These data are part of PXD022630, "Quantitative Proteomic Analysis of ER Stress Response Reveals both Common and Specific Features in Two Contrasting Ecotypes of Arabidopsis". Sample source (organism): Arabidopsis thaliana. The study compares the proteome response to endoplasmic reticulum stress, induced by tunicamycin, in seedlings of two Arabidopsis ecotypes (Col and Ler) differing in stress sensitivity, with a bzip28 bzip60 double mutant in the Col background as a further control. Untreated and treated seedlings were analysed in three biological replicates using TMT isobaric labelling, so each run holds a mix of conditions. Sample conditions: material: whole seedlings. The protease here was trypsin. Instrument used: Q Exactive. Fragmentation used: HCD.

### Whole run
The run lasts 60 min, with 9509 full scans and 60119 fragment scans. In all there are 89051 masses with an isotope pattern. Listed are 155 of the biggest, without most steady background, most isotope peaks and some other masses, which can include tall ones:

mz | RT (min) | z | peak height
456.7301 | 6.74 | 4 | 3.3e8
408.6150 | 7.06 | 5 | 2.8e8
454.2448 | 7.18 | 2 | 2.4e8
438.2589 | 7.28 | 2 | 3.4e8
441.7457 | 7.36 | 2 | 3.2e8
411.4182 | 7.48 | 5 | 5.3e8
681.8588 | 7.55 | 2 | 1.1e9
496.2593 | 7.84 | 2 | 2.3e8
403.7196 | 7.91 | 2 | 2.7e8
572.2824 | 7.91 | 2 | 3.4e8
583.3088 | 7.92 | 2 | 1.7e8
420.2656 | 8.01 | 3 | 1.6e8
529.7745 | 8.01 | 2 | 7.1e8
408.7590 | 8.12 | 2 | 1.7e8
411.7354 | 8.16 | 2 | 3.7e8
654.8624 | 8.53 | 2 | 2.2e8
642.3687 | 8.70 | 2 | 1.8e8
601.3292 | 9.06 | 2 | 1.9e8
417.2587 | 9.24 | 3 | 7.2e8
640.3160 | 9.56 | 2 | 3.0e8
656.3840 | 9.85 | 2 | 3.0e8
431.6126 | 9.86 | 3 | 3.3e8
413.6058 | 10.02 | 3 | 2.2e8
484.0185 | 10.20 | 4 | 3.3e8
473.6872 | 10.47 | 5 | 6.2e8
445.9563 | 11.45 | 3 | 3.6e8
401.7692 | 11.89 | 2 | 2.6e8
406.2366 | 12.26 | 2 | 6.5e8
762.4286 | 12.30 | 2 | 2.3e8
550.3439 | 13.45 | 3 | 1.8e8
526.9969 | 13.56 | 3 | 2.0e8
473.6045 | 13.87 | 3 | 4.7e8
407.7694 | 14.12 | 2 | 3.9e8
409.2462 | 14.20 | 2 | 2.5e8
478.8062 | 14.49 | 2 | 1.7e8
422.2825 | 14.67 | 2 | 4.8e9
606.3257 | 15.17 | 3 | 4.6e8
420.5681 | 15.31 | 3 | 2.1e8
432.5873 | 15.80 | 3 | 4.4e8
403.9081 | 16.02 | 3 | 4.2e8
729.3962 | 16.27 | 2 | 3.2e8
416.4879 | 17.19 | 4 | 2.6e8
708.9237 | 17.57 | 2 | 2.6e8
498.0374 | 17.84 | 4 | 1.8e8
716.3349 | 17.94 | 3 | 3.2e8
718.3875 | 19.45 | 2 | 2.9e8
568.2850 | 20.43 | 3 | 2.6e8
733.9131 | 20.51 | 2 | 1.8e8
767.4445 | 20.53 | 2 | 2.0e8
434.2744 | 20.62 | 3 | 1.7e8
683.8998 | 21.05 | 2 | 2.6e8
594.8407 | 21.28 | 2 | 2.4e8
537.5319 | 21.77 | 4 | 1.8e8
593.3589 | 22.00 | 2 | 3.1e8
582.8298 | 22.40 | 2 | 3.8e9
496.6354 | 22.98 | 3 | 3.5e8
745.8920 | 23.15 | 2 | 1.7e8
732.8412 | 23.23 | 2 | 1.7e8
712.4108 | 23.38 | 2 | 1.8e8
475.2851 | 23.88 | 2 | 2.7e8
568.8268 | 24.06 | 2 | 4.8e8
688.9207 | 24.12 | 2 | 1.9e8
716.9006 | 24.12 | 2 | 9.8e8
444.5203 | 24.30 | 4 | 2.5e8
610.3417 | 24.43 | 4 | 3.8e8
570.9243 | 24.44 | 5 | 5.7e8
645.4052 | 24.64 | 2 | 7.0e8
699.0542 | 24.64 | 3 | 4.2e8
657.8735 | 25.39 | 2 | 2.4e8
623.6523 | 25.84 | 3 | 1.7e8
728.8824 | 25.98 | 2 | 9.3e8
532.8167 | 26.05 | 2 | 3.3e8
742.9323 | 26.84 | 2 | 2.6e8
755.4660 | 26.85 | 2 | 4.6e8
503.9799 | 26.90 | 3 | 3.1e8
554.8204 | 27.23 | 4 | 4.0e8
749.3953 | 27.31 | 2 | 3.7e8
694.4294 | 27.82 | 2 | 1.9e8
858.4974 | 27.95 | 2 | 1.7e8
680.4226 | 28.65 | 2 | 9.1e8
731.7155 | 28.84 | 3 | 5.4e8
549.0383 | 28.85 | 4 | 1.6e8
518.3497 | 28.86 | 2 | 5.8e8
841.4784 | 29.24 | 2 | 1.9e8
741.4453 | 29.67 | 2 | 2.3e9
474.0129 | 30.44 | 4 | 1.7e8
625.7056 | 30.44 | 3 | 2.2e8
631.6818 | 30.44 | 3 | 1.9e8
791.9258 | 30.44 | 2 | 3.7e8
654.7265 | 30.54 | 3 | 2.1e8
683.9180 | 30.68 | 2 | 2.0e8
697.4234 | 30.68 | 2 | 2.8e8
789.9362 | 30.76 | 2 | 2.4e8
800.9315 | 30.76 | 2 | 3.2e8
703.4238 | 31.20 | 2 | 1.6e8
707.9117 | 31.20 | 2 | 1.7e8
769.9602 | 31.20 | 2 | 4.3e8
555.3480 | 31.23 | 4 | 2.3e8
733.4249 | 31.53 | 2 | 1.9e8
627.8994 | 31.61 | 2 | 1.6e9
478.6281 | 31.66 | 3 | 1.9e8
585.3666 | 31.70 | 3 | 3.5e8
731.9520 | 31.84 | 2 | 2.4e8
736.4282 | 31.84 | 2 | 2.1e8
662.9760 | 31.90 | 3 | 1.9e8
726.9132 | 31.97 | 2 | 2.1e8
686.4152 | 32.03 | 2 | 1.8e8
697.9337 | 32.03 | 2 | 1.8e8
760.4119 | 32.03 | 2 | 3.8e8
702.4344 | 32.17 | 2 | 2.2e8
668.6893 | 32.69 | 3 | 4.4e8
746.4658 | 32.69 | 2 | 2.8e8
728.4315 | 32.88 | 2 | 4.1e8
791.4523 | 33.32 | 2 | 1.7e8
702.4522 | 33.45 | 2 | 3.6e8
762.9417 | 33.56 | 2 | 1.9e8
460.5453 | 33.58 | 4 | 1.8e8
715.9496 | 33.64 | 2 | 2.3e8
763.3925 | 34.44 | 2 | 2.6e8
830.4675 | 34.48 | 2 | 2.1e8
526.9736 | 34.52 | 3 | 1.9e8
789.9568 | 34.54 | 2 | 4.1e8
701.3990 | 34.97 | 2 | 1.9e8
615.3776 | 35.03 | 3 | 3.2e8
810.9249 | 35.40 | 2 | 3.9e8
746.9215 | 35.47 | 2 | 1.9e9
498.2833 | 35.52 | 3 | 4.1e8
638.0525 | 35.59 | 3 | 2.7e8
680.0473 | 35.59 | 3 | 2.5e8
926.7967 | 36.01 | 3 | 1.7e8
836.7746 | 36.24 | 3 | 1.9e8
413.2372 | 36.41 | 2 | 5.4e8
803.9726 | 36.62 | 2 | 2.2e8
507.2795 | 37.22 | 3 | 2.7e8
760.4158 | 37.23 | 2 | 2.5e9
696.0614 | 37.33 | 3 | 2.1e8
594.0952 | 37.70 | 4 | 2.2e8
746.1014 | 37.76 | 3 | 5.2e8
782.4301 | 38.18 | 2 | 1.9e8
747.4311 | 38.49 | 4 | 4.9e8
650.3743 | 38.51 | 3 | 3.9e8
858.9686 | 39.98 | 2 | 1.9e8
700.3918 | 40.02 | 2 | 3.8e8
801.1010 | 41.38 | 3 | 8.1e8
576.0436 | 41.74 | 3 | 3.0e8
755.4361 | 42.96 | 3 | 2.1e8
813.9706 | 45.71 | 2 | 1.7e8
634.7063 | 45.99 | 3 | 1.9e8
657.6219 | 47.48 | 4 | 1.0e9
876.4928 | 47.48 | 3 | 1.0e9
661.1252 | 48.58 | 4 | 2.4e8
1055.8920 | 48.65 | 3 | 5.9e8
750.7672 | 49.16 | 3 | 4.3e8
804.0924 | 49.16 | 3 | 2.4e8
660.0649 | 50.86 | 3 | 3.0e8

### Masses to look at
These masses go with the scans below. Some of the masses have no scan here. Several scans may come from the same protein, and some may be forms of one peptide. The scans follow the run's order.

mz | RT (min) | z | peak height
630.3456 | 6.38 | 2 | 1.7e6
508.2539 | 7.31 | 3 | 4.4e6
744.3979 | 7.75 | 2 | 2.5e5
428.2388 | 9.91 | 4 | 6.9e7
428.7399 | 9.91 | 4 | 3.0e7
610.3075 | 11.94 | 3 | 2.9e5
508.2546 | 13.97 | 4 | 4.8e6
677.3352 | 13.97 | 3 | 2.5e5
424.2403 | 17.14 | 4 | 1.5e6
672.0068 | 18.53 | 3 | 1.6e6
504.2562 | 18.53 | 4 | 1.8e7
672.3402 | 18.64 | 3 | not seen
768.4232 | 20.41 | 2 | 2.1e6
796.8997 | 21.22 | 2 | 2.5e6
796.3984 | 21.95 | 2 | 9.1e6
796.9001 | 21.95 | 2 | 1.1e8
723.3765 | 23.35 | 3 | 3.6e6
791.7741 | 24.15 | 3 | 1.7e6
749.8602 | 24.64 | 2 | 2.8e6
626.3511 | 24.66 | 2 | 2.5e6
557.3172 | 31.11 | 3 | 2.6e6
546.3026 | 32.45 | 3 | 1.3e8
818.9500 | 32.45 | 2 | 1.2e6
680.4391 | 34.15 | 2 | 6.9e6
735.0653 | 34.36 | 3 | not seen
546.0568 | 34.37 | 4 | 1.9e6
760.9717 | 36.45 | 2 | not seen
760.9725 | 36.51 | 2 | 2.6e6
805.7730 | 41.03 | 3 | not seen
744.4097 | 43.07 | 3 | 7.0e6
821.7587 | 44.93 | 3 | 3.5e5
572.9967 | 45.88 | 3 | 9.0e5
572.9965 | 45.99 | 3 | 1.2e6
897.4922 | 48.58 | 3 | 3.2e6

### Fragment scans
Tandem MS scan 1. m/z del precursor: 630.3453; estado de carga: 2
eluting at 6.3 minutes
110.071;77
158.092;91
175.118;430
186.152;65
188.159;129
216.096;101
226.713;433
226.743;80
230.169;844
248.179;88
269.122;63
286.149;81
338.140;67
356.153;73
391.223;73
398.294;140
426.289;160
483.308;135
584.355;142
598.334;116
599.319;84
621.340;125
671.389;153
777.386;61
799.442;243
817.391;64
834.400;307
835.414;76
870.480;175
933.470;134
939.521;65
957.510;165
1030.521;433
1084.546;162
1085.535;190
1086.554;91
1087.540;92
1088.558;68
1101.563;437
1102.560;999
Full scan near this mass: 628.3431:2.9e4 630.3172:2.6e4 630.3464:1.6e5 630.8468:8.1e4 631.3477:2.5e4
Interpreted peaks:
y1+ +R: 175.118
y7+: 777.386
y8+ +G: 834.400
y9+ +V: 933.470
b2+ +(+229.16)-PV: 426.289
b3+ +G: 483.308
b4+ +T: 584.355
b5+ +S: 671.389
b6+ +Q: 799.442
b7+ +A: 870.480
b8+ +S: 957.510
y1-NH3+: 158.092
y2-NH3+: 286.149
a2+: 398.294
parent-H2O++: 621.340
whole tag: 230.169
y8+ isotope: 835.414
Possible identities:
1. (+229.16)-PVGTSQASQR [99%]

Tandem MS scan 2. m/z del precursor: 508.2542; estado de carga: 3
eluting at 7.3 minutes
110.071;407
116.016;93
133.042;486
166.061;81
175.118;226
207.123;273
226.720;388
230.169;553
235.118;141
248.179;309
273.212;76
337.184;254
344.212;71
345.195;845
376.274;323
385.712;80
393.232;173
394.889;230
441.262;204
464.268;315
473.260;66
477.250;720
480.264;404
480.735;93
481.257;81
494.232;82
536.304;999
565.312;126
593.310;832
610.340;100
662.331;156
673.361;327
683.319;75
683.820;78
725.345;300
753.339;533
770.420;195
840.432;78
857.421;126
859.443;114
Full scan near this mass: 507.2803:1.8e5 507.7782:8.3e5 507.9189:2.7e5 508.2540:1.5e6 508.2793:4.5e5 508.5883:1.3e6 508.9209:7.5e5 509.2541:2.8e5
Interpreted peaks:
y1+ +K(+229.16): 376.274
y2+ +C(+57.02): 536.304
y3+ +H: 673.361
y3++: 337.184
y4+ +P: 770.420
y4++: 385.712
b1+ +(+229.16)-Y: 393.232
b2+ +A: 464.268
b3+ +E: 593.310
b4+ +C(+57.02): 753.339
b6++ +PH: 494.232
a3+: 565.312
a4+: 725.345
int(PH-CO): 207.123
int(PH): 235.118
imm(H): 110.071
imm(C(cam)): 133.042
whole tag: 230.169
Possible identities:
1. (+229.16)-YAEC(+57.02)PHC(+57.02)K(+229.16) [99%]

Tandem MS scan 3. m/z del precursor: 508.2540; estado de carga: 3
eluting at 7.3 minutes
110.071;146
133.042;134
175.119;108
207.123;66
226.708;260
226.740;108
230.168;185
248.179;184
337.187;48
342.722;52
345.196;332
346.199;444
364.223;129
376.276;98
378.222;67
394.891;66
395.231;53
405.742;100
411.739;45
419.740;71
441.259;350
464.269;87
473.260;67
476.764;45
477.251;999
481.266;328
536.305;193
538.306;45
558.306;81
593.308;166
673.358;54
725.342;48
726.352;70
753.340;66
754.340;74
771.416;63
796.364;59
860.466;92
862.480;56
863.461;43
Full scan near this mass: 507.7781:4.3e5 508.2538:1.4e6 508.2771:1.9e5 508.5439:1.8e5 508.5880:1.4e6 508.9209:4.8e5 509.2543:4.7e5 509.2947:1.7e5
The same precursor as scan 2 and at about the same time. Recurring here: scan 2's b2+, b3+, b4+, y1+, y2+, y3+ and y3++.
Interpreted peaks:
y1+ +K(+229.16): 376.276
y2+ +C(+57.02): 536.305
y3+ +H: 673.358
y3++: 337.187
b2+ +(+229.16)-YA: 464.269
b3+ +E: 593.308
b4+ +C(+57.02): 753.340
a4+: 725.342
imm(H): 110.071
imm(C(cam)): 133.042
whole tag: 230.168
Possible identities:
1. (+229.16)-YAEC(+57.02)PHC(+57.02)K(+229.16) [99%]

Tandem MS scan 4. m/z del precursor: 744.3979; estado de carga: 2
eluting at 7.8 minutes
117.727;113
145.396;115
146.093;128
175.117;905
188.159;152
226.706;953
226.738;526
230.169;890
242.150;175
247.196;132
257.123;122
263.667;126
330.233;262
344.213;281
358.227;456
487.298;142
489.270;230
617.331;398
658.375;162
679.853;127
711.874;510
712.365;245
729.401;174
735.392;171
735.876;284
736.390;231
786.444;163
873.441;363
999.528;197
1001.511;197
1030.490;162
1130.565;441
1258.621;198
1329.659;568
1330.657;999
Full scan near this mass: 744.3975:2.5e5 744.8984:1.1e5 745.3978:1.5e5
Interpreted peaks:
y1+ +R: 175.117
y4+ +LQA: 487.298
y8+: 999.528
y9+ +M: 1130.565
b1+ +(+229.16)-Q: 358.227
b2+ +M: 489.270
b3+ +Q: 617.331
b5+ +QQ: 873.441
b6+ +Q: 1001.511
a1+: 330.233
parent-H2O++: 735.392
parent-NH3++: 735.876
whole tag: 230.169
parent-NH3++ isotope: 736.390
Possible identities:
1. (+229.16)-QMQQQQLQAR [99%]

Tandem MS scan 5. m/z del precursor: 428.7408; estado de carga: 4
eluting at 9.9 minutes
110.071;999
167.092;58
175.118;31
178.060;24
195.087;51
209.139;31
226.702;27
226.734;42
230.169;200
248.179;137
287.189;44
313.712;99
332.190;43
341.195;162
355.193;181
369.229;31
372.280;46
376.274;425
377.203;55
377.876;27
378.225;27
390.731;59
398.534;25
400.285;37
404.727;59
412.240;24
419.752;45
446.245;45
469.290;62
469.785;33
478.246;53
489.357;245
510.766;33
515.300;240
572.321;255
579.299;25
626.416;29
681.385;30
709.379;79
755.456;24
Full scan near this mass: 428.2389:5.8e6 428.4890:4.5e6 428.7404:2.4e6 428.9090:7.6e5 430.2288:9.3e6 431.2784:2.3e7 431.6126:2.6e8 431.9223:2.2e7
Interpreted peaks:
y1+ +K(+229.16): 376.274
y2+ +L: 489.357
y3+ +H: 626.416
y3++: 313.712
y4+ +E: 755.456
b1+ +(+229.16)-G: 287.189
b3+ +LD: 515.300
b4+ +G: 572.321
b5+ +H: 709.379
b5++: 355.193
b6++ +V: 404.727
b7++ +M(+15.99): 478.246
y4-H2O++: 369.229
a2+: 372.280
a5+: 681.385
parent-CH4SO++++: 412.240
int(GH-CO): 167.092
int(GH): 195.087
imm(H): 110.071
whole tag: 230.169
Possible identities:
1. (+229.16)-GLDGHVM(+15.99)EHLK(+229.16) at M+2 [99%]

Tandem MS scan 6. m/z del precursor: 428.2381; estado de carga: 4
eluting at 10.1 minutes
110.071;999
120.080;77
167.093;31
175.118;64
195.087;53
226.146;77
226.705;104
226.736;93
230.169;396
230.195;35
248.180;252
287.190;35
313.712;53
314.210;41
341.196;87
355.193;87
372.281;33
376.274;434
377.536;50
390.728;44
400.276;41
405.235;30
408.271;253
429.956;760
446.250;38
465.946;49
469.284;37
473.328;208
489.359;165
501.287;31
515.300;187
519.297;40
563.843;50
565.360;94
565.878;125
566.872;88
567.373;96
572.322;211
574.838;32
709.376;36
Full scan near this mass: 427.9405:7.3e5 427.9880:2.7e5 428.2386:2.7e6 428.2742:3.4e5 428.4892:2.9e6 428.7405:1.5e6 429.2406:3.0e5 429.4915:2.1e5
Interpreted peaks:
y1+ +K(+229.16): 376.274
y2+ +L: 489.359
y3++ +H: 313.712
y6++ +VM(+15.99)E: 501.287
b1+ +(+229.16)-G: 287.190
b2+ +L: 400.276
b3+ +D: 515.300
b4+ +G: 572.322
b5+ +H: 709.376
b5++: 355.193
y6-CH4SO++: 469.284
a2+: 372.281
int(GH-CO): 167.093
int(GH): 195.087
imm(H): 110.071
whole tag: 230.169
y3++ isotope: 314.210
Possible identities:
1. (+229.16)-GLDGHVM(+15.99)EHLK(+229.16) [99%]

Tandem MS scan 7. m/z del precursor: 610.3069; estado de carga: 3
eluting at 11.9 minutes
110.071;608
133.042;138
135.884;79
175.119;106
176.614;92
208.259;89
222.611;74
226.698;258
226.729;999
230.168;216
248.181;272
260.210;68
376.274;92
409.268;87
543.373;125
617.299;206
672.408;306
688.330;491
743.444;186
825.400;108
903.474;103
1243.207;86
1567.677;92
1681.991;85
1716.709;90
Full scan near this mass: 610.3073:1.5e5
Interpreted peaks:
y1+ +R: 175.119
y5+: 617.299
y6+ +A: 688.330
y7+ +H: 825.400
b3+ +(+229.16)-LSL: 543.373
b4+ +E: 672.408
b5+ +A: 743.444
b6+ +C(+57.02): 903.474
imm(H): 110.071
imm(C(cam)): 133.042
whole tag: 230.168
Possible identities:
1. (+229.16)-LSLEAC(+57.02)THAAQNER [99%]

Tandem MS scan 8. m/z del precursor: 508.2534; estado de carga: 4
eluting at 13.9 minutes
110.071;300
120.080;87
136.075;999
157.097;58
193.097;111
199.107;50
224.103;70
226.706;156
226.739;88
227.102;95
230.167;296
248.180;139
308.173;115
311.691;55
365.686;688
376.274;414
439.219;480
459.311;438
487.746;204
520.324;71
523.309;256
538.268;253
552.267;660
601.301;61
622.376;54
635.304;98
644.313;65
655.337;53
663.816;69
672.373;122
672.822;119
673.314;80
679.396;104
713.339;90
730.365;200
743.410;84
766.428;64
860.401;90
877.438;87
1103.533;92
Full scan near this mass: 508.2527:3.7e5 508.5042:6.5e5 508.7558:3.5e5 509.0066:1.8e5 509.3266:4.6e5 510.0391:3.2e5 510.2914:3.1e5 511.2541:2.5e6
Interpreted peaks:
y1+ +K(+229.16): 376.274
y2+ +M(+15.99): 523.309
b3++ +(+229.16)-RND: 308.173
b4+ +D: 730.365
b4++: 365.686
b5+ +F: 877.438
b5++: 439.219
b6++ +P: 487.746
b7+ +E: 1103.533
b7++: 552.267
b9++ +PS: 644.313
b10++ +G: 672.822
y2-CH4SO+: 459.311
y3-CH4SO+: 622.376
y4-CH4SO+: 679.396
y5-CH4SO+: 766.428
b4-NH3+: 713.339
b5-NH3+: 860.401
b9-H2O++: 635.304
b10-H2O++: 663.816
int(PE-CO): 199.107
int(PE): 227.102
imm(F): 120.080
imm(Y): 136.075
whole tag: 230.167
b10++ isotope: 673.314
Possible identities:
1. (+229.16)-RNDDFPEPSGYM(+15.99)K(+229.16) [99%]

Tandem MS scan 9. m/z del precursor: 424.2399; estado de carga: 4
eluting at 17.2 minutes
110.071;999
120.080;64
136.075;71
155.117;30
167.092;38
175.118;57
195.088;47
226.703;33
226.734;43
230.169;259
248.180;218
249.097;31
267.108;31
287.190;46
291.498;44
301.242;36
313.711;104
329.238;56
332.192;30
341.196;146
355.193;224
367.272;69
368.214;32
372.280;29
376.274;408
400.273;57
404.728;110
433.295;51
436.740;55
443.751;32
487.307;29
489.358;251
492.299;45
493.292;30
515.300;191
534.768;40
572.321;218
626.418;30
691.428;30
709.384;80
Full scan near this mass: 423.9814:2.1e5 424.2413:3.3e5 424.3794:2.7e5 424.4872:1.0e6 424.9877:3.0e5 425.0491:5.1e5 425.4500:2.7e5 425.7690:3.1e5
Relative to scan 6, the neutral mass is about 15.99 Da lighter. The peaks in common include scan 6's b2+, b3+, b4+, b5+, b5++, y1+, y2+ and y3++. Shifted by that mass, divided by the ion's charge: scan 6's y6++ to 493.292.
Interpreted peaks:
y1+ +K(+229.16): 376.274
y2+ +L: 489.358
y3+ +H: 626.418
y3++: 313.711
y5++ +ME: 443.751
y6++ +V: 493.292
b1+ +(+229.16)-G: 287.190
b2+ +L: 400.273
b3+ +D: 515.300
b4+ +G: 572.321
b5+ +H: 709.384
b5++: 355.193
b6++ +V: 404.728
b8++ +ME: 534.768
a2+: 372.280
a3+: 487.307
int(GH-CO): 167.092
int(GH): 195.088
int(EH-H2O): 249.097
int(EH): 267.108
imm(H): 110.071
whole tag: 230.169
Possible identities:
1. (+229.16)-GLDGHVMEHLK(+229.16) [99%]

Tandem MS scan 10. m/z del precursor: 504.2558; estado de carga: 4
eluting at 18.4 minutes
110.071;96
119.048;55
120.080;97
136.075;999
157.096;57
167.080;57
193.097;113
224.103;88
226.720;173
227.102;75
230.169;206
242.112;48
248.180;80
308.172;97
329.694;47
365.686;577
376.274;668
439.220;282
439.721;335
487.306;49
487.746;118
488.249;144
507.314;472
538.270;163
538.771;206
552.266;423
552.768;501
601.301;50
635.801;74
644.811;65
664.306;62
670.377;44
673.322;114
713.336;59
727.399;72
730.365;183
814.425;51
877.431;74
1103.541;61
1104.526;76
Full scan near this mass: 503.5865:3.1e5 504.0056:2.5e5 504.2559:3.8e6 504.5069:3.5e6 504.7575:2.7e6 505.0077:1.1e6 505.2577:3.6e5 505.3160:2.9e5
Against scan 8, the neutral mass is about 15.99 Da lighter. Recurring here: that scan's b3++, b4+, b4++, b5+, b5++, b6++, b7++ and y1+. Moved by the same mass: scan 8's y2+ to 507.314.
Interpreted peaks:
y1+ +K(+229.16): 376.274
y2+ +M: 507.314
y3+ +Y: 670.377
y4+ +G: 727.399
y5+ +S: 814.425
b3++ +(+229.16)-RND: 308.172
b4+ +D: 730.365
b4++: 365.686
b5+ +F: 877.431
b5++: 439.220
b6++ +P: 487.746
b7++ +E: 552.266
b4-NH3+: 713.336
b9-NH3++: 635.801
b10-NH3++: 664.306
int(PSG-H2O): 224.103
int(PE): 227.102
int(PSG): 242.112
imm(F): 120.080
imm(Y): 136.075
whole tag: 230.169
b6++ isotope: 488.249
b7++ isotope: 552.768
Possible identities:
1. (+229.16)-RNDDFPEPSGYMK(+229.16) [99%]

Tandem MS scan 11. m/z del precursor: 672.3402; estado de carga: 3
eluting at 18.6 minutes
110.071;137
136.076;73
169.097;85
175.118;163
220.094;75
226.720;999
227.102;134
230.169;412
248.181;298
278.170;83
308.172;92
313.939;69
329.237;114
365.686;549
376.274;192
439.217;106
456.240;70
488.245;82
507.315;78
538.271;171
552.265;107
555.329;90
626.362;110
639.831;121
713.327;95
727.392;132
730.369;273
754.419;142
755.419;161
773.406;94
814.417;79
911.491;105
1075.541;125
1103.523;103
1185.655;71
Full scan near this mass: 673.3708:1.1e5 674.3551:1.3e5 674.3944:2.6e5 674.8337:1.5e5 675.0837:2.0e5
Interpreted peaks:
y1+ +K(+229.16): 376.274
y2+ +M: 507.315
y4+ +GY: 727.392
y5+ +S: 814.417
y6+ +P: 911.491
y6++: 456.240
b3++ +(+229.16)-RND: 308.172
b4+ +D: 730.369
b4++: 365.686
b5++ +F: 439.217
b7+ +PE: 1103.523
b7++: 552.265
b4-NH3+: 713.327
a7+: 1075.541
imm(Y): 136.076
whole tag: 230.169
Possible identities:
1. (+229.16)-RNDDFPEPSGYMK(+229.16) at M+1 [99%]

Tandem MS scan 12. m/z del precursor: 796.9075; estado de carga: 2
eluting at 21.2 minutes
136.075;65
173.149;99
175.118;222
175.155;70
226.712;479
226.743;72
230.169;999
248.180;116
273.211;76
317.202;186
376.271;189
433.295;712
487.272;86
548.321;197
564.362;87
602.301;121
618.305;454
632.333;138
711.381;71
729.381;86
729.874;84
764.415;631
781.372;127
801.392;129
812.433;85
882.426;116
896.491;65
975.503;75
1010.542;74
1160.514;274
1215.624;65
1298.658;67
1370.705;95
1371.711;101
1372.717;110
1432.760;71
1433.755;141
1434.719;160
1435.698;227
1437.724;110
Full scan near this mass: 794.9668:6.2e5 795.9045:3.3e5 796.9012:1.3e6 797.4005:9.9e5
Interpreted peaks:
y1+ +K(+229.16): 376.271
y2+ +G: 433.295
y3+ +D: 548.321
y4+ +Y: 711.381
y5+ +T: 812.433
y6+ +Y: 975.503
b1+ +(+229.16)-S: 317.202
b3+ +WD: 618.305
b4+ +Y: 781.372
b5+ +T: 882.426
b7+ +YD: 1160.514
imm(Y): 136.075
whole tag: 230.169
Possible identities:
1. (+229.16)-SWDYTYDGK(+229.16) [90%]

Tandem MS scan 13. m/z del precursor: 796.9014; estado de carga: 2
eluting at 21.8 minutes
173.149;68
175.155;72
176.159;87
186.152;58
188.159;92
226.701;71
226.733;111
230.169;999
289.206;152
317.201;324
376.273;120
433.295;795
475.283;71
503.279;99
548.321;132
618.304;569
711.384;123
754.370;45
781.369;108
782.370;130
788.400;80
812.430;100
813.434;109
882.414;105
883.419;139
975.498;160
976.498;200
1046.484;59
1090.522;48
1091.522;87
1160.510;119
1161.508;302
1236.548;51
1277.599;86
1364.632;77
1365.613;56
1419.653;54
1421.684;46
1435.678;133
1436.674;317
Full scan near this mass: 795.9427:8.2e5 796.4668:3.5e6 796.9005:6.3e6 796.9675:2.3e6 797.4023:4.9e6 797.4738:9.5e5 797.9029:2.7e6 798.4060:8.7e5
The same precursor as scan 12. Shared peaks include that scan's b5+, b7+, y1+, y2+, y3+, y4+, y5+ and y6+.
Interpreted peaks:
y1+ +K(+229.16): 376.273
y2+ +G: 433.295
y3+ +D: 548.321
y4+ +Y: 711.384
y5+ +T: 812.430
y6+ +Y: 975.498
y7+ +D: 1090.522
b1+ +(+229.16)-S: 317.201
b2+ +W: 503.279
b3+ +D: 618.304
b4+ +Y: 781.369
b5+ +T: 882.414
b7+ +YD: 1160.510
a1+: 289.206
a2+: 475.283
whole tag: 230.169
Possible identities:
1. (+229.16)-SWDYTYDGK(+229.16) [99%]

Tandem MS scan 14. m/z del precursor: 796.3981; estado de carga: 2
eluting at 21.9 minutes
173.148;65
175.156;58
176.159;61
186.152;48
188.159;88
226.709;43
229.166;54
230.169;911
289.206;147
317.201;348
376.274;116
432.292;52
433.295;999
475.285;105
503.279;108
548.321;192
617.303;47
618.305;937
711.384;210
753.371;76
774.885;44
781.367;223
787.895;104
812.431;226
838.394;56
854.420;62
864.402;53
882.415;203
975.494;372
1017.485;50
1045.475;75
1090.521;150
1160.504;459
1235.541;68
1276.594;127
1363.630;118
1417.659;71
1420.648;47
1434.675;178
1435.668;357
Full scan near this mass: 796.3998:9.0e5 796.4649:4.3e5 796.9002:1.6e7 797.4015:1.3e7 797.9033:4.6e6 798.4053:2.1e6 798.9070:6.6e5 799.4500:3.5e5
Interpreted peaks:
y1+ +K(+229.16): 376.274
y2+ +G: 433.295
y3+ +D: 548.321
b1+ +(+229.16)-S: 317.201
b2+ +W: 503.279
b3+ +N(+0.98): 618.305
b4+ +Y: 781.367
b5+ +T: 882.415
b5-H2O+: 864.402
a1+: 289.206
a2+: 475.285
a4+: 753.371
a5+: 854.420
whole tag: 230.169
Possible identities:
1. (+229.16)-SWN(+0.98)YTC(+57.02)DGK(+229.16) at M+2 [90%]

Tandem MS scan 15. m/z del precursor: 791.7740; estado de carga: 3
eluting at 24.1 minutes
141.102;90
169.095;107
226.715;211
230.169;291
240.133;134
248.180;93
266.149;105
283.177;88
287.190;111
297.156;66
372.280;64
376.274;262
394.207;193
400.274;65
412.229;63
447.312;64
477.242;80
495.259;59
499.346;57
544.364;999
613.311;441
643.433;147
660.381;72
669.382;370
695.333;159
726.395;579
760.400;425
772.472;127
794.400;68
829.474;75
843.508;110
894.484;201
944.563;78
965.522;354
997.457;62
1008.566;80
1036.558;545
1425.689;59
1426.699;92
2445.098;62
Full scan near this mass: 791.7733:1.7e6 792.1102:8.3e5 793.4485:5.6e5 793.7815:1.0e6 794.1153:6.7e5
Interpreted peaks:
y1+ +K(+229.16): 376.274
y2+ +A: 447.312
y3+ +P: 544.364
y4+ +V: 643.433
y5+ +E: 772.472
y6+ +A: 843.508
y7+ +T: 944.563
y11++: 669.382
b1+ +(+229.16)-G: 287.190
b5+: 613.311
b6+ +I: 726.395
b8+ +PA: 894.484
b9+ +A: 965.522
b10+ +A: 1036.558
y11-H2O++: 660.381
a10+: 1008.566
int(PA-CO): 141.102
int(PA): 169.095
int(PAA): 240.133
int(APP): 266.149
int(PAQ): 297.156
int(PPAQ): 394.207
int(PPAQT): 495.259
whole tag: 230.169
Possible identities:
1. (+229.16)-GPGGDIPAAAPPAQTAEVPAK(+229.16) [99%]

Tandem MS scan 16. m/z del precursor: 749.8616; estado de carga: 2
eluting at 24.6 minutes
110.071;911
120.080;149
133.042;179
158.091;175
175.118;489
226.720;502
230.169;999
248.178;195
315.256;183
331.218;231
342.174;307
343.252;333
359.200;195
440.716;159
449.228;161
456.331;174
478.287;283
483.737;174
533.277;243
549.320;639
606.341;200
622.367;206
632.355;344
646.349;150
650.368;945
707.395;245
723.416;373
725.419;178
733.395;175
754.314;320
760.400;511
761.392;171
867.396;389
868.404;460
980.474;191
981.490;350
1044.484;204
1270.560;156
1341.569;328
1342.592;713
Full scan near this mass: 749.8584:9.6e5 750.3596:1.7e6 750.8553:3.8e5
Interpreted peaks:
y1+ +R: 175.118
y3+ +PS: 359.200
b4+: 754.314
b5+ +L: 867.396
b6+ +L: 980.474
y1-NH3+: 158.091
y3-NH3+: 342.174
imm(F): 120.080
imm(C(cam)): 133.042
whole tag: 230.169
Possible identities:
1. (+229.16)-GC(+57.02)C(+57.02)FLLC(+57.02)PSR [99%]

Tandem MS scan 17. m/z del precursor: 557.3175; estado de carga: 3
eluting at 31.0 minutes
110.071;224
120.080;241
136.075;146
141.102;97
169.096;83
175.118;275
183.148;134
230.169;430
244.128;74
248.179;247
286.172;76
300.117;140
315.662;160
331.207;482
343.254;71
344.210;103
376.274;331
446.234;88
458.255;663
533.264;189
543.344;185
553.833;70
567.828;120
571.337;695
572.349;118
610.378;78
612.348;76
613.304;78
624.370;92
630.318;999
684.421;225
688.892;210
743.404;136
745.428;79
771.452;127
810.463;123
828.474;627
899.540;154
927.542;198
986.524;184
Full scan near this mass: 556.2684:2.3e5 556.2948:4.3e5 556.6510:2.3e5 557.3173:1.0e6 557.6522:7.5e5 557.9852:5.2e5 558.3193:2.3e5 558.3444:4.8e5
Interpreted peaks:
y1+ +R: 175.118
y3+ +VG: 331.207
y4+ +D: 446.234
y5+ +S: 533.264
y6+ +P: 630.318
y6++: 315.662
y7+ +I: 743.404
y10+ +SGV: 986.524
b1+ +(+229.16)-N: 344.210
b2+ +N: 458.255
b3+ +L: 571.337
b4+ +I: 684.421
b5+ +S: 771.452
b6+ +G: 828.474
b7+ +V: 927.542
b6-H2O+: 810.463
a3+: 543.344
a7+: 899.540
int(SGV): 244.128
int(PSD): 300.117
whole tag: 230.169
b3+ isotope: 572.349
Possible identities:
1. (+229.16)-NNLISGVIPSDVGR [99%]

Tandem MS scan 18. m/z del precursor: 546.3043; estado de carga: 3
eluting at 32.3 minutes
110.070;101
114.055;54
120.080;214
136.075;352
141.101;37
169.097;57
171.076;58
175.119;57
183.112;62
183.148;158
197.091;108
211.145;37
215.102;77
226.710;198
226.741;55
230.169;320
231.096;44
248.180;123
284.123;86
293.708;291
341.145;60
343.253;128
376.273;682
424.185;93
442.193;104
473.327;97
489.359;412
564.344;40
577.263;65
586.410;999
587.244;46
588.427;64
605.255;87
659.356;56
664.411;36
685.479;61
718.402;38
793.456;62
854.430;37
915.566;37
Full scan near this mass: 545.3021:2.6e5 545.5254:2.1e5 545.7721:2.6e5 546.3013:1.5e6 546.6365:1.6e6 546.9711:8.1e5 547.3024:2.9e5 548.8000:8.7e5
Interpreted peaks:
y1+ +K(+229.16): 376.273
y2+ +L: 489.359
y3+ +P: 586.410
y3++: 293.708
y4+ +V: 685.479
y6+ +TE: 915.566
b1+ +(+42.01)-A: 114.055
b2+ +T: 215.102
b2-H2O+: 197.091
b3-H2O+: 284.123
b4-H2O+: 341.145
b5-H2O+: 442.193
b6-H2O+: 605.255
int(PL-CO): 183.148
int(PL): 211.145
int(TE): 231.096
imm(Y): 136.075
whole tag: 230.169
Possible identities:
1. (+42.01)-ATSGTYVTEVPLK(+229.16) [99%]

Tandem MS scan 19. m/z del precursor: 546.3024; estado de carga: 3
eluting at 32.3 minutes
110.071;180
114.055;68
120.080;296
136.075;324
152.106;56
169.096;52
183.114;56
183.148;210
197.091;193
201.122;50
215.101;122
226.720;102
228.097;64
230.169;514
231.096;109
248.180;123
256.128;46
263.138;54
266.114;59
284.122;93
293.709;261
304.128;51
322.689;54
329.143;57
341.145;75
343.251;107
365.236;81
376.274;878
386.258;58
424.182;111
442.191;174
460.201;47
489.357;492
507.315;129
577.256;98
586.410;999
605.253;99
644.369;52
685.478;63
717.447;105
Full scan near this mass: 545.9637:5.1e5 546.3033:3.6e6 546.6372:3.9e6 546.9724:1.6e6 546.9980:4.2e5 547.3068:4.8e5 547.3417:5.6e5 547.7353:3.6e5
The same precursor as scan 18 and at about the same time. Shared peaks include scan 18's b1+, b2+, y1+, y2+, y3+, y3++ and y4+.
Interpreted peaks:
y1+ +K(+229.16): 376.274
y2+ +L: 489.357
y3+ +P: 586.410
y3++: 293.709
y4+ +V: 685.478
b1+ +(+42.01)-A: 114.055
b2+ +T: 215.101
b5+ +SGT: 460.201
b2-H2O+: 197.091
b3-H2O+: 284.122
b4-H2O+: 341.145
b5-H2O+: 442.191
b6-H2O+: 605.253
int(VT-H2O): 183.114
int(VT): 201.122
int(TE): 231.096
int(YV): 263.138
imm(Y): 136.075
whole tag: 230.169
Possible identities:
1. (+42.01)-ATSGTYVTEVPLK(+229.16) [99%]

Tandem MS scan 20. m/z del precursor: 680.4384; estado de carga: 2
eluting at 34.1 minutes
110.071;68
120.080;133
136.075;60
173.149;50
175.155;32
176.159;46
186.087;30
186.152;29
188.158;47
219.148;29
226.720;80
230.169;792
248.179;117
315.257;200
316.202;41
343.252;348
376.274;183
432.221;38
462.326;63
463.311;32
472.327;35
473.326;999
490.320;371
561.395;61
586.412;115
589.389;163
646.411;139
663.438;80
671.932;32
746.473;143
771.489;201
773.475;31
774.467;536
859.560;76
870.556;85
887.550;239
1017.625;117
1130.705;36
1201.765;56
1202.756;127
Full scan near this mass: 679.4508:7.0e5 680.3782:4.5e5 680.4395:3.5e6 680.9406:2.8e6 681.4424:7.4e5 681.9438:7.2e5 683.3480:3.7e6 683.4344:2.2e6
Interpreted peaks:
y1+ +K(+229.16): 376.274
y2+ +P: 473.326
y3+ +I: 586.412
y5+ +GQ: 771.489
y6+ +V: 870.556
y7+ +F: 1017.625
b1+ +(+229.16)-L: 343.252
b2+ +F: 490.320
b3+ +V: 589.389
b4+ +G: 646.411
b5+ +Q: 774.467
b6+ +I: 887.550
a1+: 315.257
a2+: 462.326
a3+: 561.395
a5+: 746.473
a6+: 859.560
int(GQ): 186.087
int(FVGQ): 432.221
imm(F): 120.080
whole tag: 230.169
Possible identities:
1. (+229.16)-LFVGQIPK(+229.16) [99%]

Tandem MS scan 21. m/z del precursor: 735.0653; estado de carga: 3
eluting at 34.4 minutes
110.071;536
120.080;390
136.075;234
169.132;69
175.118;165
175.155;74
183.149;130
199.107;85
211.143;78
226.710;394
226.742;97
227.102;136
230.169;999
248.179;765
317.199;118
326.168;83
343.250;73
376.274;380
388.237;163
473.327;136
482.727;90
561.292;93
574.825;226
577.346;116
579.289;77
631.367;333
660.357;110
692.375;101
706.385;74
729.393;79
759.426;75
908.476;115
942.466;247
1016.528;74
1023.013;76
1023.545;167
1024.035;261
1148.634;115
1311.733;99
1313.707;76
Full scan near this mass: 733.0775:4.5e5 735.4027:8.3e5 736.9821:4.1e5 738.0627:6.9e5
Interpreted peaks: none made
Possible identities: not identified

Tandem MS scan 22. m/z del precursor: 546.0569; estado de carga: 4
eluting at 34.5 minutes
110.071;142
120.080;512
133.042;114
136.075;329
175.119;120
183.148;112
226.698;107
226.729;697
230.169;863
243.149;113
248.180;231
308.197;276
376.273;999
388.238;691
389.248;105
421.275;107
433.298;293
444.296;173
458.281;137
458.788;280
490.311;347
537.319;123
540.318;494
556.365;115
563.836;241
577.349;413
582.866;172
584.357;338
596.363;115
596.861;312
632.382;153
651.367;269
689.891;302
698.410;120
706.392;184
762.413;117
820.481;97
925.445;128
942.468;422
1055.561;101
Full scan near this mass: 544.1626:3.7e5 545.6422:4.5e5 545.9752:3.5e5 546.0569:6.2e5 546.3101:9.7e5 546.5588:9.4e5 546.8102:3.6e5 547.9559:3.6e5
Interpreted peaks:
y1+ +K(+229.16): 376.273
y2+ +G: 433.298
y3+ +G: 490.311
y4+ +S: 577.349
y5+ +E: 706.392
y9++: 563.836
b2+ +(+229.16)-SA: 388.238
b4+ +PV: 584.357
b5+ +N: 698.410
b7+ +ED: 942.468
b8+ +I: 1055.561
y7-NH3++: 458.281
b7-NH3+: 925.445
a4+: 556.365
int(IPP): 308.197
int(IPPL): 421.275
whole tag: 230.169
b2+ isotope: 389.248
Possible identities:
1. (+229.16)-SAPVNEDIPPLLESGGK(+229.16) [99%]

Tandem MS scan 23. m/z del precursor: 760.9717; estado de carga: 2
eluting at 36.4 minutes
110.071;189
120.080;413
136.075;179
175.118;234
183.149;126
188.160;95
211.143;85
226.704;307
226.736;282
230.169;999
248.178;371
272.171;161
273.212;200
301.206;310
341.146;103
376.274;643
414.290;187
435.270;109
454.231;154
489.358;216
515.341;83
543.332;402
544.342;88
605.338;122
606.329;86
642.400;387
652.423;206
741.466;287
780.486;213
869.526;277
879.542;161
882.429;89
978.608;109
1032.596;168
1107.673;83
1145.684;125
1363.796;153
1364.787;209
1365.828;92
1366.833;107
Interpreted peaks:
y1+ +K(+229.16): 376.274
y2+ +L: 489.358
y3+ +Y: 652.423
y4+ +Q: 780.486
y5+ +V: 879.542
y6+ +V: 978.608
y7+ +E: 1107.673
b1+ +(+229.16)-A: 301.206
b2+ +L: 414.290
b3+ +E: 543.332
b4+ +V: 642.400
b5+ +V: 741.466
b6+ +Q: 869.526
b7+ +Y: 1032.596
b8+ +L: 1145.684
a1+: 273.212
a3+: 515.341
imm(Y): 136.075
whole tag: 230.169
b3+ isotope: 544.342
Possible identities:
1. (+229.16)-ALEVVQYLK(+229.16) [55%]
2. (+229.16)-ALEVVQYIK(+229.16) [40%]
Mass alone cannot separate the I and L versions.

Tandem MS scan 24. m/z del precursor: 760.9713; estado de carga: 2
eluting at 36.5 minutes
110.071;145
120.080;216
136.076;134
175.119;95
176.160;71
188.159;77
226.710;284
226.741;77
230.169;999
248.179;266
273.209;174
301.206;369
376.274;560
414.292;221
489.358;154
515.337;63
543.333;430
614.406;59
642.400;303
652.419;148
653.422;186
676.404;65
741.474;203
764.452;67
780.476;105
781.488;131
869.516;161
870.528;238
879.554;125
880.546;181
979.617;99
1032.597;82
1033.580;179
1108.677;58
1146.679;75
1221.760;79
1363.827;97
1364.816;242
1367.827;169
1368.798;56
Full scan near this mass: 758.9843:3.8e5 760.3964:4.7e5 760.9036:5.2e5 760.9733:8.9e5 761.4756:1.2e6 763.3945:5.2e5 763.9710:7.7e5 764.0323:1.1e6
Interpreted peaks:
y1+ +K(+229.16): 376.274
y2+ +L: 489.358
y3+ +Y: 652.419
y4+ +Q: 780.476
y5+ +V: 879.554
b1+ +(+229.16)-A: 301.206
b2+ +L: 414.292
b3+ +E: 543.333
b4+ +V: 642.400
b5+ +V: 741.474
b6+ +Q: 869.516
b7+ +Y: 1032.597
a1+: 273.209
a3+: 515.337
a4+: 614.406
imm(Y): 136.076
whole tag: 230.169
Possible identities:
1. (+229.16)-ALEVVQYLK(+229.16) [55%]
2. (+229.16)-ALEVVQYIK(+229.16) [40%]
Mass alone cannot separate the I and L versions.

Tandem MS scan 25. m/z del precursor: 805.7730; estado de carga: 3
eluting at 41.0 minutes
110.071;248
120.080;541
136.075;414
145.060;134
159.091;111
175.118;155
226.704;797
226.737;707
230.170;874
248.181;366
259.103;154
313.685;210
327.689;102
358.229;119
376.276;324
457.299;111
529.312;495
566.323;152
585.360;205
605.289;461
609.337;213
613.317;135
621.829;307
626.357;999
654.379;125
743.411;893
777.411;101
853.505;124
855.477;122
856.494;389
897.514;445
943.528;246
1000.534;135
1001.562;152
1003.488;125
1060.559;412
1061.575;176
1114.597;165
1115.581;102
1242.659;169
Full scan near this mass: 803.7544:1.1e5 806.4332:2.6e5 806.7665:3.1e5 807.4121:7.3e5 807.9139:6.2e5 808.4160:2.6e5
Interpreted peaks:
y1+ +R: 175.118
y6+: 626.357
y6++: 313.685
y9+ +GTI: 897.514
y10+ +Y: 1060.559
b3+ +(+229.16)-LAD: 529.312
b5+ +VD: 743.411
b6+ +L: 856.494
b7+ +S: 943.528
b8+ +G: 1000.534
b9+ +N: 1114.597
b10+ +Q: 1242.659
y6-NH3+: 609.337
int(SG): 145.060
int(SGN): 259.103
imm(Y): 136.075
whole tag: 230.170
y10+ isotope: 1061.575
Possible identities:
1. (+229.16)-LADVDLSGNQLYGTIPPSLGR [99%]

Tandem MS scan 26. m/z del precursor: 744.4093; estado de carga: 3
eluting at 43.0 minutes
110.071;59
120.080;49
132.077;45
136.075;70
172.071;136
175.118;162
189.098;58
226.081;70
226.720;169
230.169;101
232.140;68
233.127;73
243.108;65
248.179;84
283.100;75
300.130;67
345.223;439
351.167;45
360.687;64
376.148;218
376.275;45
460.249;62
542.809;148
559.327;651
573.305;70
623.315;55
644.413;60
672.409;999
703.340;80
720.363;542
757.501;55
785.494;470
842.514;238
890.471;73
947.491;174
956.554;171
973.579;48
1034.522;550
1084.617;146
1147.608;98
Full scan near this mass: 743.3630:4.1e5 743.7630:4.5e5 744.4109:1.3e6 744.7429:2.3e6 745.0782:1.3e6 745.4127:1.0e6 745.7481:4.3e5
Interpreted peaks:
y1+ +R: 175.118
y2+ +G: 232.140
y3+ +I: 345.223
y4+ +D: 460.249
y5+ +Y: 623.315
y6+ +P: 720.363
y6++: 360.687
y8+ +GI: 890.471
y9+ +G: 947.491
y10+ +S: 1034.522
y11+ +I: 1147.608
b3+ +(+229.16)-TLD: 559.327
b4+ +L: 672.409
b5+ +I: 785.494
b6+ +G: 842.514
b7+ +N: 956.554
b8+ +Q: 1084.617
y6-NH3+: 703.340
a4+: 644.413
a5+: 757.501
int(GN): 172.071
int(NQ): 243.108
int(GNQ): 300.130
int(PYD): 376.148
imm(Y): 136.075
whole tag: 230.169
Possible identities:
1. (+229.16)-TLDLIGNQISGGIPYDIGR [99%]

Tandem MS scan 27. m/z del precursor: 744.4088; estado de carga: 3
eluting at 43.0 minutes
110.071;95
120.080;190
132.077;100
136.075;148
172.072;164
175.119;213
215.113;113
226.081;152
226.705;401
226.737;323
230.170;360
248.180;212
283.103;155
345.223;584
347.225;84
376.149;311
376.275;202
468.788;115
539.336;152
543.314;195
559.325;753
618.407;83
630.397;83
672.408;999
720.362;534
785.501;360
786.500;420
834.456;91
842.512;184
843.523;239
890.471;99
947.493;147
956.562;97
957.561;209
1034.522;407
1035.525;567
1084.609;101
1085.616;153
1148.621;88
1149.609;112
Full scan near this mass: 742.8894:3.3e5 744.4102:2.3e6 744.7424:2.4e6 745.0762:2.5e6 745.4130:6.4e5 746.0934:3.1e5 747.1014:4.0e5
The same precursor as scan 26 and at about the same time. Shared peaks include scan 26's b7+, b8+, y1+, y3+, y6+, y8+, y9+ and y10+.
Interpreted peaks:
y1+ +R: 175.119
y3+ +IG: 345.223
y6+ +PYD: 720.362
y8+ +GI: 890.471
y9+ +G: 947.493
y10+ +S: 1034.522
b3+ +(+229.16)-TLD: 559.325
b4+ +L: 672.408
b5+ +I: 785.501
b6+ +G: 842.512
b7+ +N: 956.562
b8+ +Q: 1084.609
y2-NH3+: 215.113
int(GN): 172.072
int(PYD): 376.149
imm(Y): 136.075
whole tag: 230.170
Possible identities:
1. (+229.16)-TLDLIGNQISGGIPYDIGR [99%]

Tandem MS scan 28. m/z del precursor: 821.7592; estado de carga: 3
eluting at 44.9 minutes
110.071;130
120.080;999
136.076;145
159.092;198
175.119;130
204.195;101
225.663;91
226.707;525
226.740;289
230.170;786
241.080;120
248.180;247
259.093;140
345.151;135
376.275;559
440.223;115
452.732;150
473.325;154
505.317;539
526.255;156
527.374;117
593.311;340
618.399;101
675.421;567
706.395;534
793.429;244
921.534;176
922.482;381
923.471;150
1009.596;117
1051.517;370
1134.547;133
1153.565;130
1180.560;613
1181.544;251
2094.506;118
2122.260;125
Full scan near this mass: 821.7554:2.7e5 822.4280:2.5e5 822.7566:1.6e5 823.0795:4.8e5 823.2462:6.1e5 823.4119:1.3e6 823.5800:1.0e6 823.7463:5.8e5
Interpreted peaks:
y1+ +K(+229.16): 376.275
y2+ +E: 505.317
y3+ +I: 618.399
y4+ +G: 675.421
b3+ +(+229.16)-EAY: 593.311
b4+ +L: 706.395
b5+ +S: 793.429
b6+ +E: 922.482
b7+ +E: 1051.517
b8+ +E: 1180.560
int(EE-H2O): 241.080
int(EE): 259.093
imm(F): 120.080
imm(Y): 136.076
whole tag: 230.170
b6+ isotope: 923.471
b8+ isotope: 1181.544
Possible identities:
1. (+229.16)-EAYLSEEEFQSVFGIEK(+229.16) [99%]

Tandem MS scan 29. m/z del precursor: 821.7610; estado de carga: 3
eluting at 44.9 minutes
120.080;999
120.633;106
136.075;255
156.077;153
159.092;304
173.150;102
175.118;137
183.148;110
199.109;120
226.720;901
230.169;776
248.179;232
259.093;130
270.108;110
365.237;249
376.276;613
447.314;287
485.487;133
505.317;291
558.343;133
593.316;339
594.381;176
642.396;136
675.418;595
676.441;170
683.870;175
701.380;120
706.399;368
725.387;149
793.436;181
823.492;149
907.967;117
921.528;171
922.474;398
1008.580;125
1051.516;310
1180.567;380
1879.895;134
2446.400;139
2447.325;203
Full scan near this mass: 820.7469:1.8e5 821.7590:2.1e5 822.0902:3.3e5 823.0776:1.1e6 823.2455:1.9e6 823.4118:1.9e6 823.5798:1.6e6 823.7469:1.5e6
The same precursor as scan 28 and at about the same time. Shared peaks include scan 28's b4+, b5+, b6+, b7+, b8+, y1+, y2+ and y4+.
Interpreted peaks:
y1+ +K(+229.16): 376.276
y2+ +E: 505.317
y4+ +GI: 675.418
y7+ +SVF: 1008.580
b3+ +(+229.16)-EAY: 593.316
b4+ +L: 706.399
b5+ +S: 793.436
b6+ +E: 922.474
b7+ +E: 1051.516
b8+ +E: 1180.567
int(EE): 259.093
imm(F): 120.080
imm(Y): 136.075
whole tag: 230.169
Possible identities:
1. (+229.16)-EAYLSEEEFQSVFGIEK(+229.16) [99%]

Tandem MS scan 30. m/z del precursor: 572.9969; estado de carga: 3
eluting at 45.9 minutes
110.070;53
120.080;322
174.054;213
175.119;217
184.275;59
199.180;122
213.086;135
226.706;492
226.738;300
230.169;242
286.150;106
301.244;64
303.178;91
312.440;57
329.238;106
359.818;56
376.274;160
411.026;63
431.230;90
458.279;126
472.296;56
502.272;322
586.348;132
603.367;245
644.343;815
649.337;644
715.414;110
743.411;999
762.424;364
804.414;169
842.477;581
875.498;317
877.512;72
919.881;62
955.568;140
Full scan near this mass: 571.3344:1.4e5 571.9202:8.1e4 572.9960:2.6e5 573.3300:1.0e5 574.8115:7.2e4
Interpreted peaks:
y1+ +R: 175.119
y2+ +Q: 303.178
y3+ +Q: 431.230
y4+ +A: 502.272
y5+ +F: 649.337
y6+ +I: 762.424
y7+ +L: 875.498
b1+ +(+229.16)-V: 329.238
b2+ +E: 458.279
b4+ +DA: 644.343
b5+ +V: 743.411
b6+ +V: 842.477
b7+ +L: 955.568
y2-NH3+: 286.150
a1+: 301.244
a5+: 715.414
imm(F): 120.080
whole tag: 230.169
Possible identities:
1. (+229.16)-VEDAVVLIFAQQR [99%]

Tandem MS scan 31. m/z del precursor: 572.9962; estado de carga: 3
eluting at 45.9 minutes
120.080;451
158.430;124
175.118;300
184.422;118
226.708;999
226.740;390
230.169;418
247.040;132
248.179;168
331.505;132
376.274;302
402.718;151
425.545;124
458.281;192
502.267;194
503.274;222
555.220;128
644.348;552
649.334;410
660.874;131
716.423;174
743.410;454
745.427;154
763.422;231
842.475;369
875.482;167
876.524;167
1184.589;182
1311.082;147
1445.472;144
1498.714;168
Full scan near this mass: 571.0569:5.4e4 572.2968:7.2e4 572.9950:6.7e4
Same precursor as scan 30 and at about the same time. The peaks in common include scan 30's b2+, b4+, b5+, b6+, y1+, y4+, y5+ and y7+.
Interpreted peaks:
y1+ +R: 175.118
y4+ +AQQ: 502.267
y5+ +F: 649.334
y7+ +LI: 875.482
b2+ +(+229.16)-VE: 458.281
b4+ +DA: 644.348
b5+ +V: 743.410
b6+ +V: 842.475
imm(F): 120.080
whole tag: 230.169
Possible identities:
1. (+229.16)-VEDAVVLIFAQQR [99%]

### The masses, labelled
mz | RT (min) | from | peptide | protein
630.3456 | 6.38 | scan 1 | (+229.16)-PVGTSQASQR | VLN2
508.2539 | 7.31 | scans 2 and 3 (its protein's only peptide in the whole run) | (+229.16)-YAEC(+57.02)PHC(+57.02)K(+229.16) | hypothetical protein (A0A7G2EQI7) (rests on one peptide)
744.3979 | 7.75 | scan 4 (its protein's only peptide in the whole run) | (+229.16)-QMQQQQLQAR | MED15A (rests on one peptide)
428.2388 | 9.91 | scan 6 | (+229.16)-GLDGHVM(+15.99)EHLK(+229.16) | AT4G23670 protein (Q9SUR0)
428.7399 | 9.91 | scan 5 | (+229.16)-GLDGHVM(+15.99)EHLK(+229.16) at M+2 | AT4G23670 protein (Q9SUR0)
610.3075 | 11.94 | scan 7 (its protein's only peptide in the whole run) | (+229.16)-LSLEAC(+57.02)THAAQNER | At1g30440 (or a close relative) (rests on one peptide)
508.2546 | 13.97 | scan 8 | (+229.16)-RNDDFPEPSGYM(+15.99)K(+229.16) | AT4G23670 protein (Q9SUR0)
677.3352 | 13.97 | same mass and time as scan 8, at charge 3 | (+229.16)-RNDDFPEPSGYM(+15.99)K(+229.16) | AT4G23670 protein (Q9SUR0)
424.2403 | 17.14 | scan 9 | (+229.16)-GLDGHVMEHLK(+229.16) | AT4G23670 protein (Q9SUR0)
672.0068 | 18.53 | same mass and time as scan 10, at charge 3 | (+229.16)-RNDDFPEPSGYMK(+229.16) | AT4G23670 protein (Q9SUR0)
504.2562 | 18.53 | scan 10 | (+229.16)-RNDDFPEPSGYMK(+229.16) | AT4G23670 protein (Q9SUR0)
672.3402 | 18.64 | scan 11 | (+229.16)-RNDDFPEPSGYMK(+229.16) at M+1 | AT4G23670 protein (Q9SUR0)
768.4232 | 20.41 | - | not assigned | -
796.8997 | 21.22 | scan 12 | (+229.16)-SWDYTYDGK(+229.16) | AT4G23670 protein (Q9SUR0)
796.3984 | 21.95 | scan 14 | (+229.16)-SWN(+0.98)YTC(+57.02)DGK(+229.16) at M+2 | a variant or close relative of AT4G23670 protein (Q9SUR0)
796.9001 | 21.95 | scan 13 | (+229.16)-SWDYTYDGK(+229.16) | AT4G23670 protein (Q9SUR0)
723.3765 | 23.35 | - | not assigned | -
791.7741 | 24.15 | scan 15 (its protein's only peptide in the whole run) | (+229.16)-GPGGDIPAAAPPAQTAEVPAK(+229.16) | RPL19C (rests on one peptide)
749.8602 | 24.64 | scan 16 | (+229.16)-GC(+57.02)C(+57.02)FLLC(+57.02)PSR | BRN1
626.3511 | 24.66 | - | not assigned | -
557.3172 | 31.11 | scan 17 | (+229.16)-NNLISGVIPSDVGR | Leucine-rich repeat-containing N-terminal plant-type domain-containing protein (A0A654F948)
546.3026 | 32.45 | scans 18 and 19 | (+42.01)-ATSGTYVTEVPLK(+229.16) | AT4G23670 protein (Q9SUR0) (or a close relative)
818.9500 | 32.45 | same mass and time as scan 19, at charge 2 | (+42.01)-ATSGTYVTEVPLK(+229.16) | AT4G23670 protein (Q9SUR0) (or a close relative)
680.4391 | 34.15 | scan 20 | (+229.16)-LFVGQIPK(+229.16) | BRN1
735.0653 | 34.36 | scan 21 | not assigned | -
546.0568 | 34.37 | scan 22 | (+229.16)-SAPVNEDIPPLLESGGK(+229.16) | VLN2
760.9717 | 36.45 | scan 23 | (+229.16)-ALEVVQYLK(+229.16) (I or L uncertain) | VLN2 (or a close relative)
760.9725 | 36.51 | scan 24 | (+229.16)-ALEVVQYLK(+229.16) (I or L uncertain) | VLN2 (or a close relative)
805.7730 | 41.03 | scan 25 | (+229.16)-LADVDLSGNQLYGTIPPSLGR | Leucine-rich repeat-containing N-terminal plant-type domain-containing protein (A0A654F948)
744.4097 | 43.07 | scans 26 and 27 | (+229.16)-TLDLIGNQISGGIPYDIGR | Leucine-rich repeat-containing N-terminal plant-type domain-containing protein (A0A654F948)
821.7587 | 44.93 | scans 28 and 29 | (+229.16)-EAYLSEEEFQSVFGIEK(+229.16) | VLN2
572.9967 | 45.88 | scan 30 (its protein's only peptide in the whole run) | (+229.16)-VEDAVVLIFAQQR | SCD2 (rests on one peptide)
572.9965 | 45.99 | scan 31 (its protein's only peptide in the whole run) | (+229.16)-VEDAVVLIFAQQR | SCD2 (rests on one peptide)
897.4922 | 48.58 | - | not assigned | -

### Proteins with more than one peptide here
- Scans 1, 22, 23, 24, 28 and 29: 4 peptides of Villin-2 (VLN2, O81644). These scans cover residues 190-198, 375-391, 819-828 and 939-955 of its 976 residues. 1 of the peptides could also come from a close relative.
- Scans 5, 6, 8, 9, 10, 11, 12, 13, 14, 18 and 19: 5 peptides of AT4G23670 protein (At4g23670, Q9SUR0) or of its close relatives.
- Scans 16 and 20: 2 peptides of RNA-binding protein BRN1 (BRN1, Q8LFS6). These scans cover residues 20-27 and 60-69 of its 441 residues.
- Scans 17, 25, 26 and 27: 3 peptides of Leucine-rich repeat-containing N-terminal plant-type domain-containing protein (AN1_LOCUS13511, A0A654F948). These scans cover residues 131-149, 184-197 and 225-245 of its 365 residues.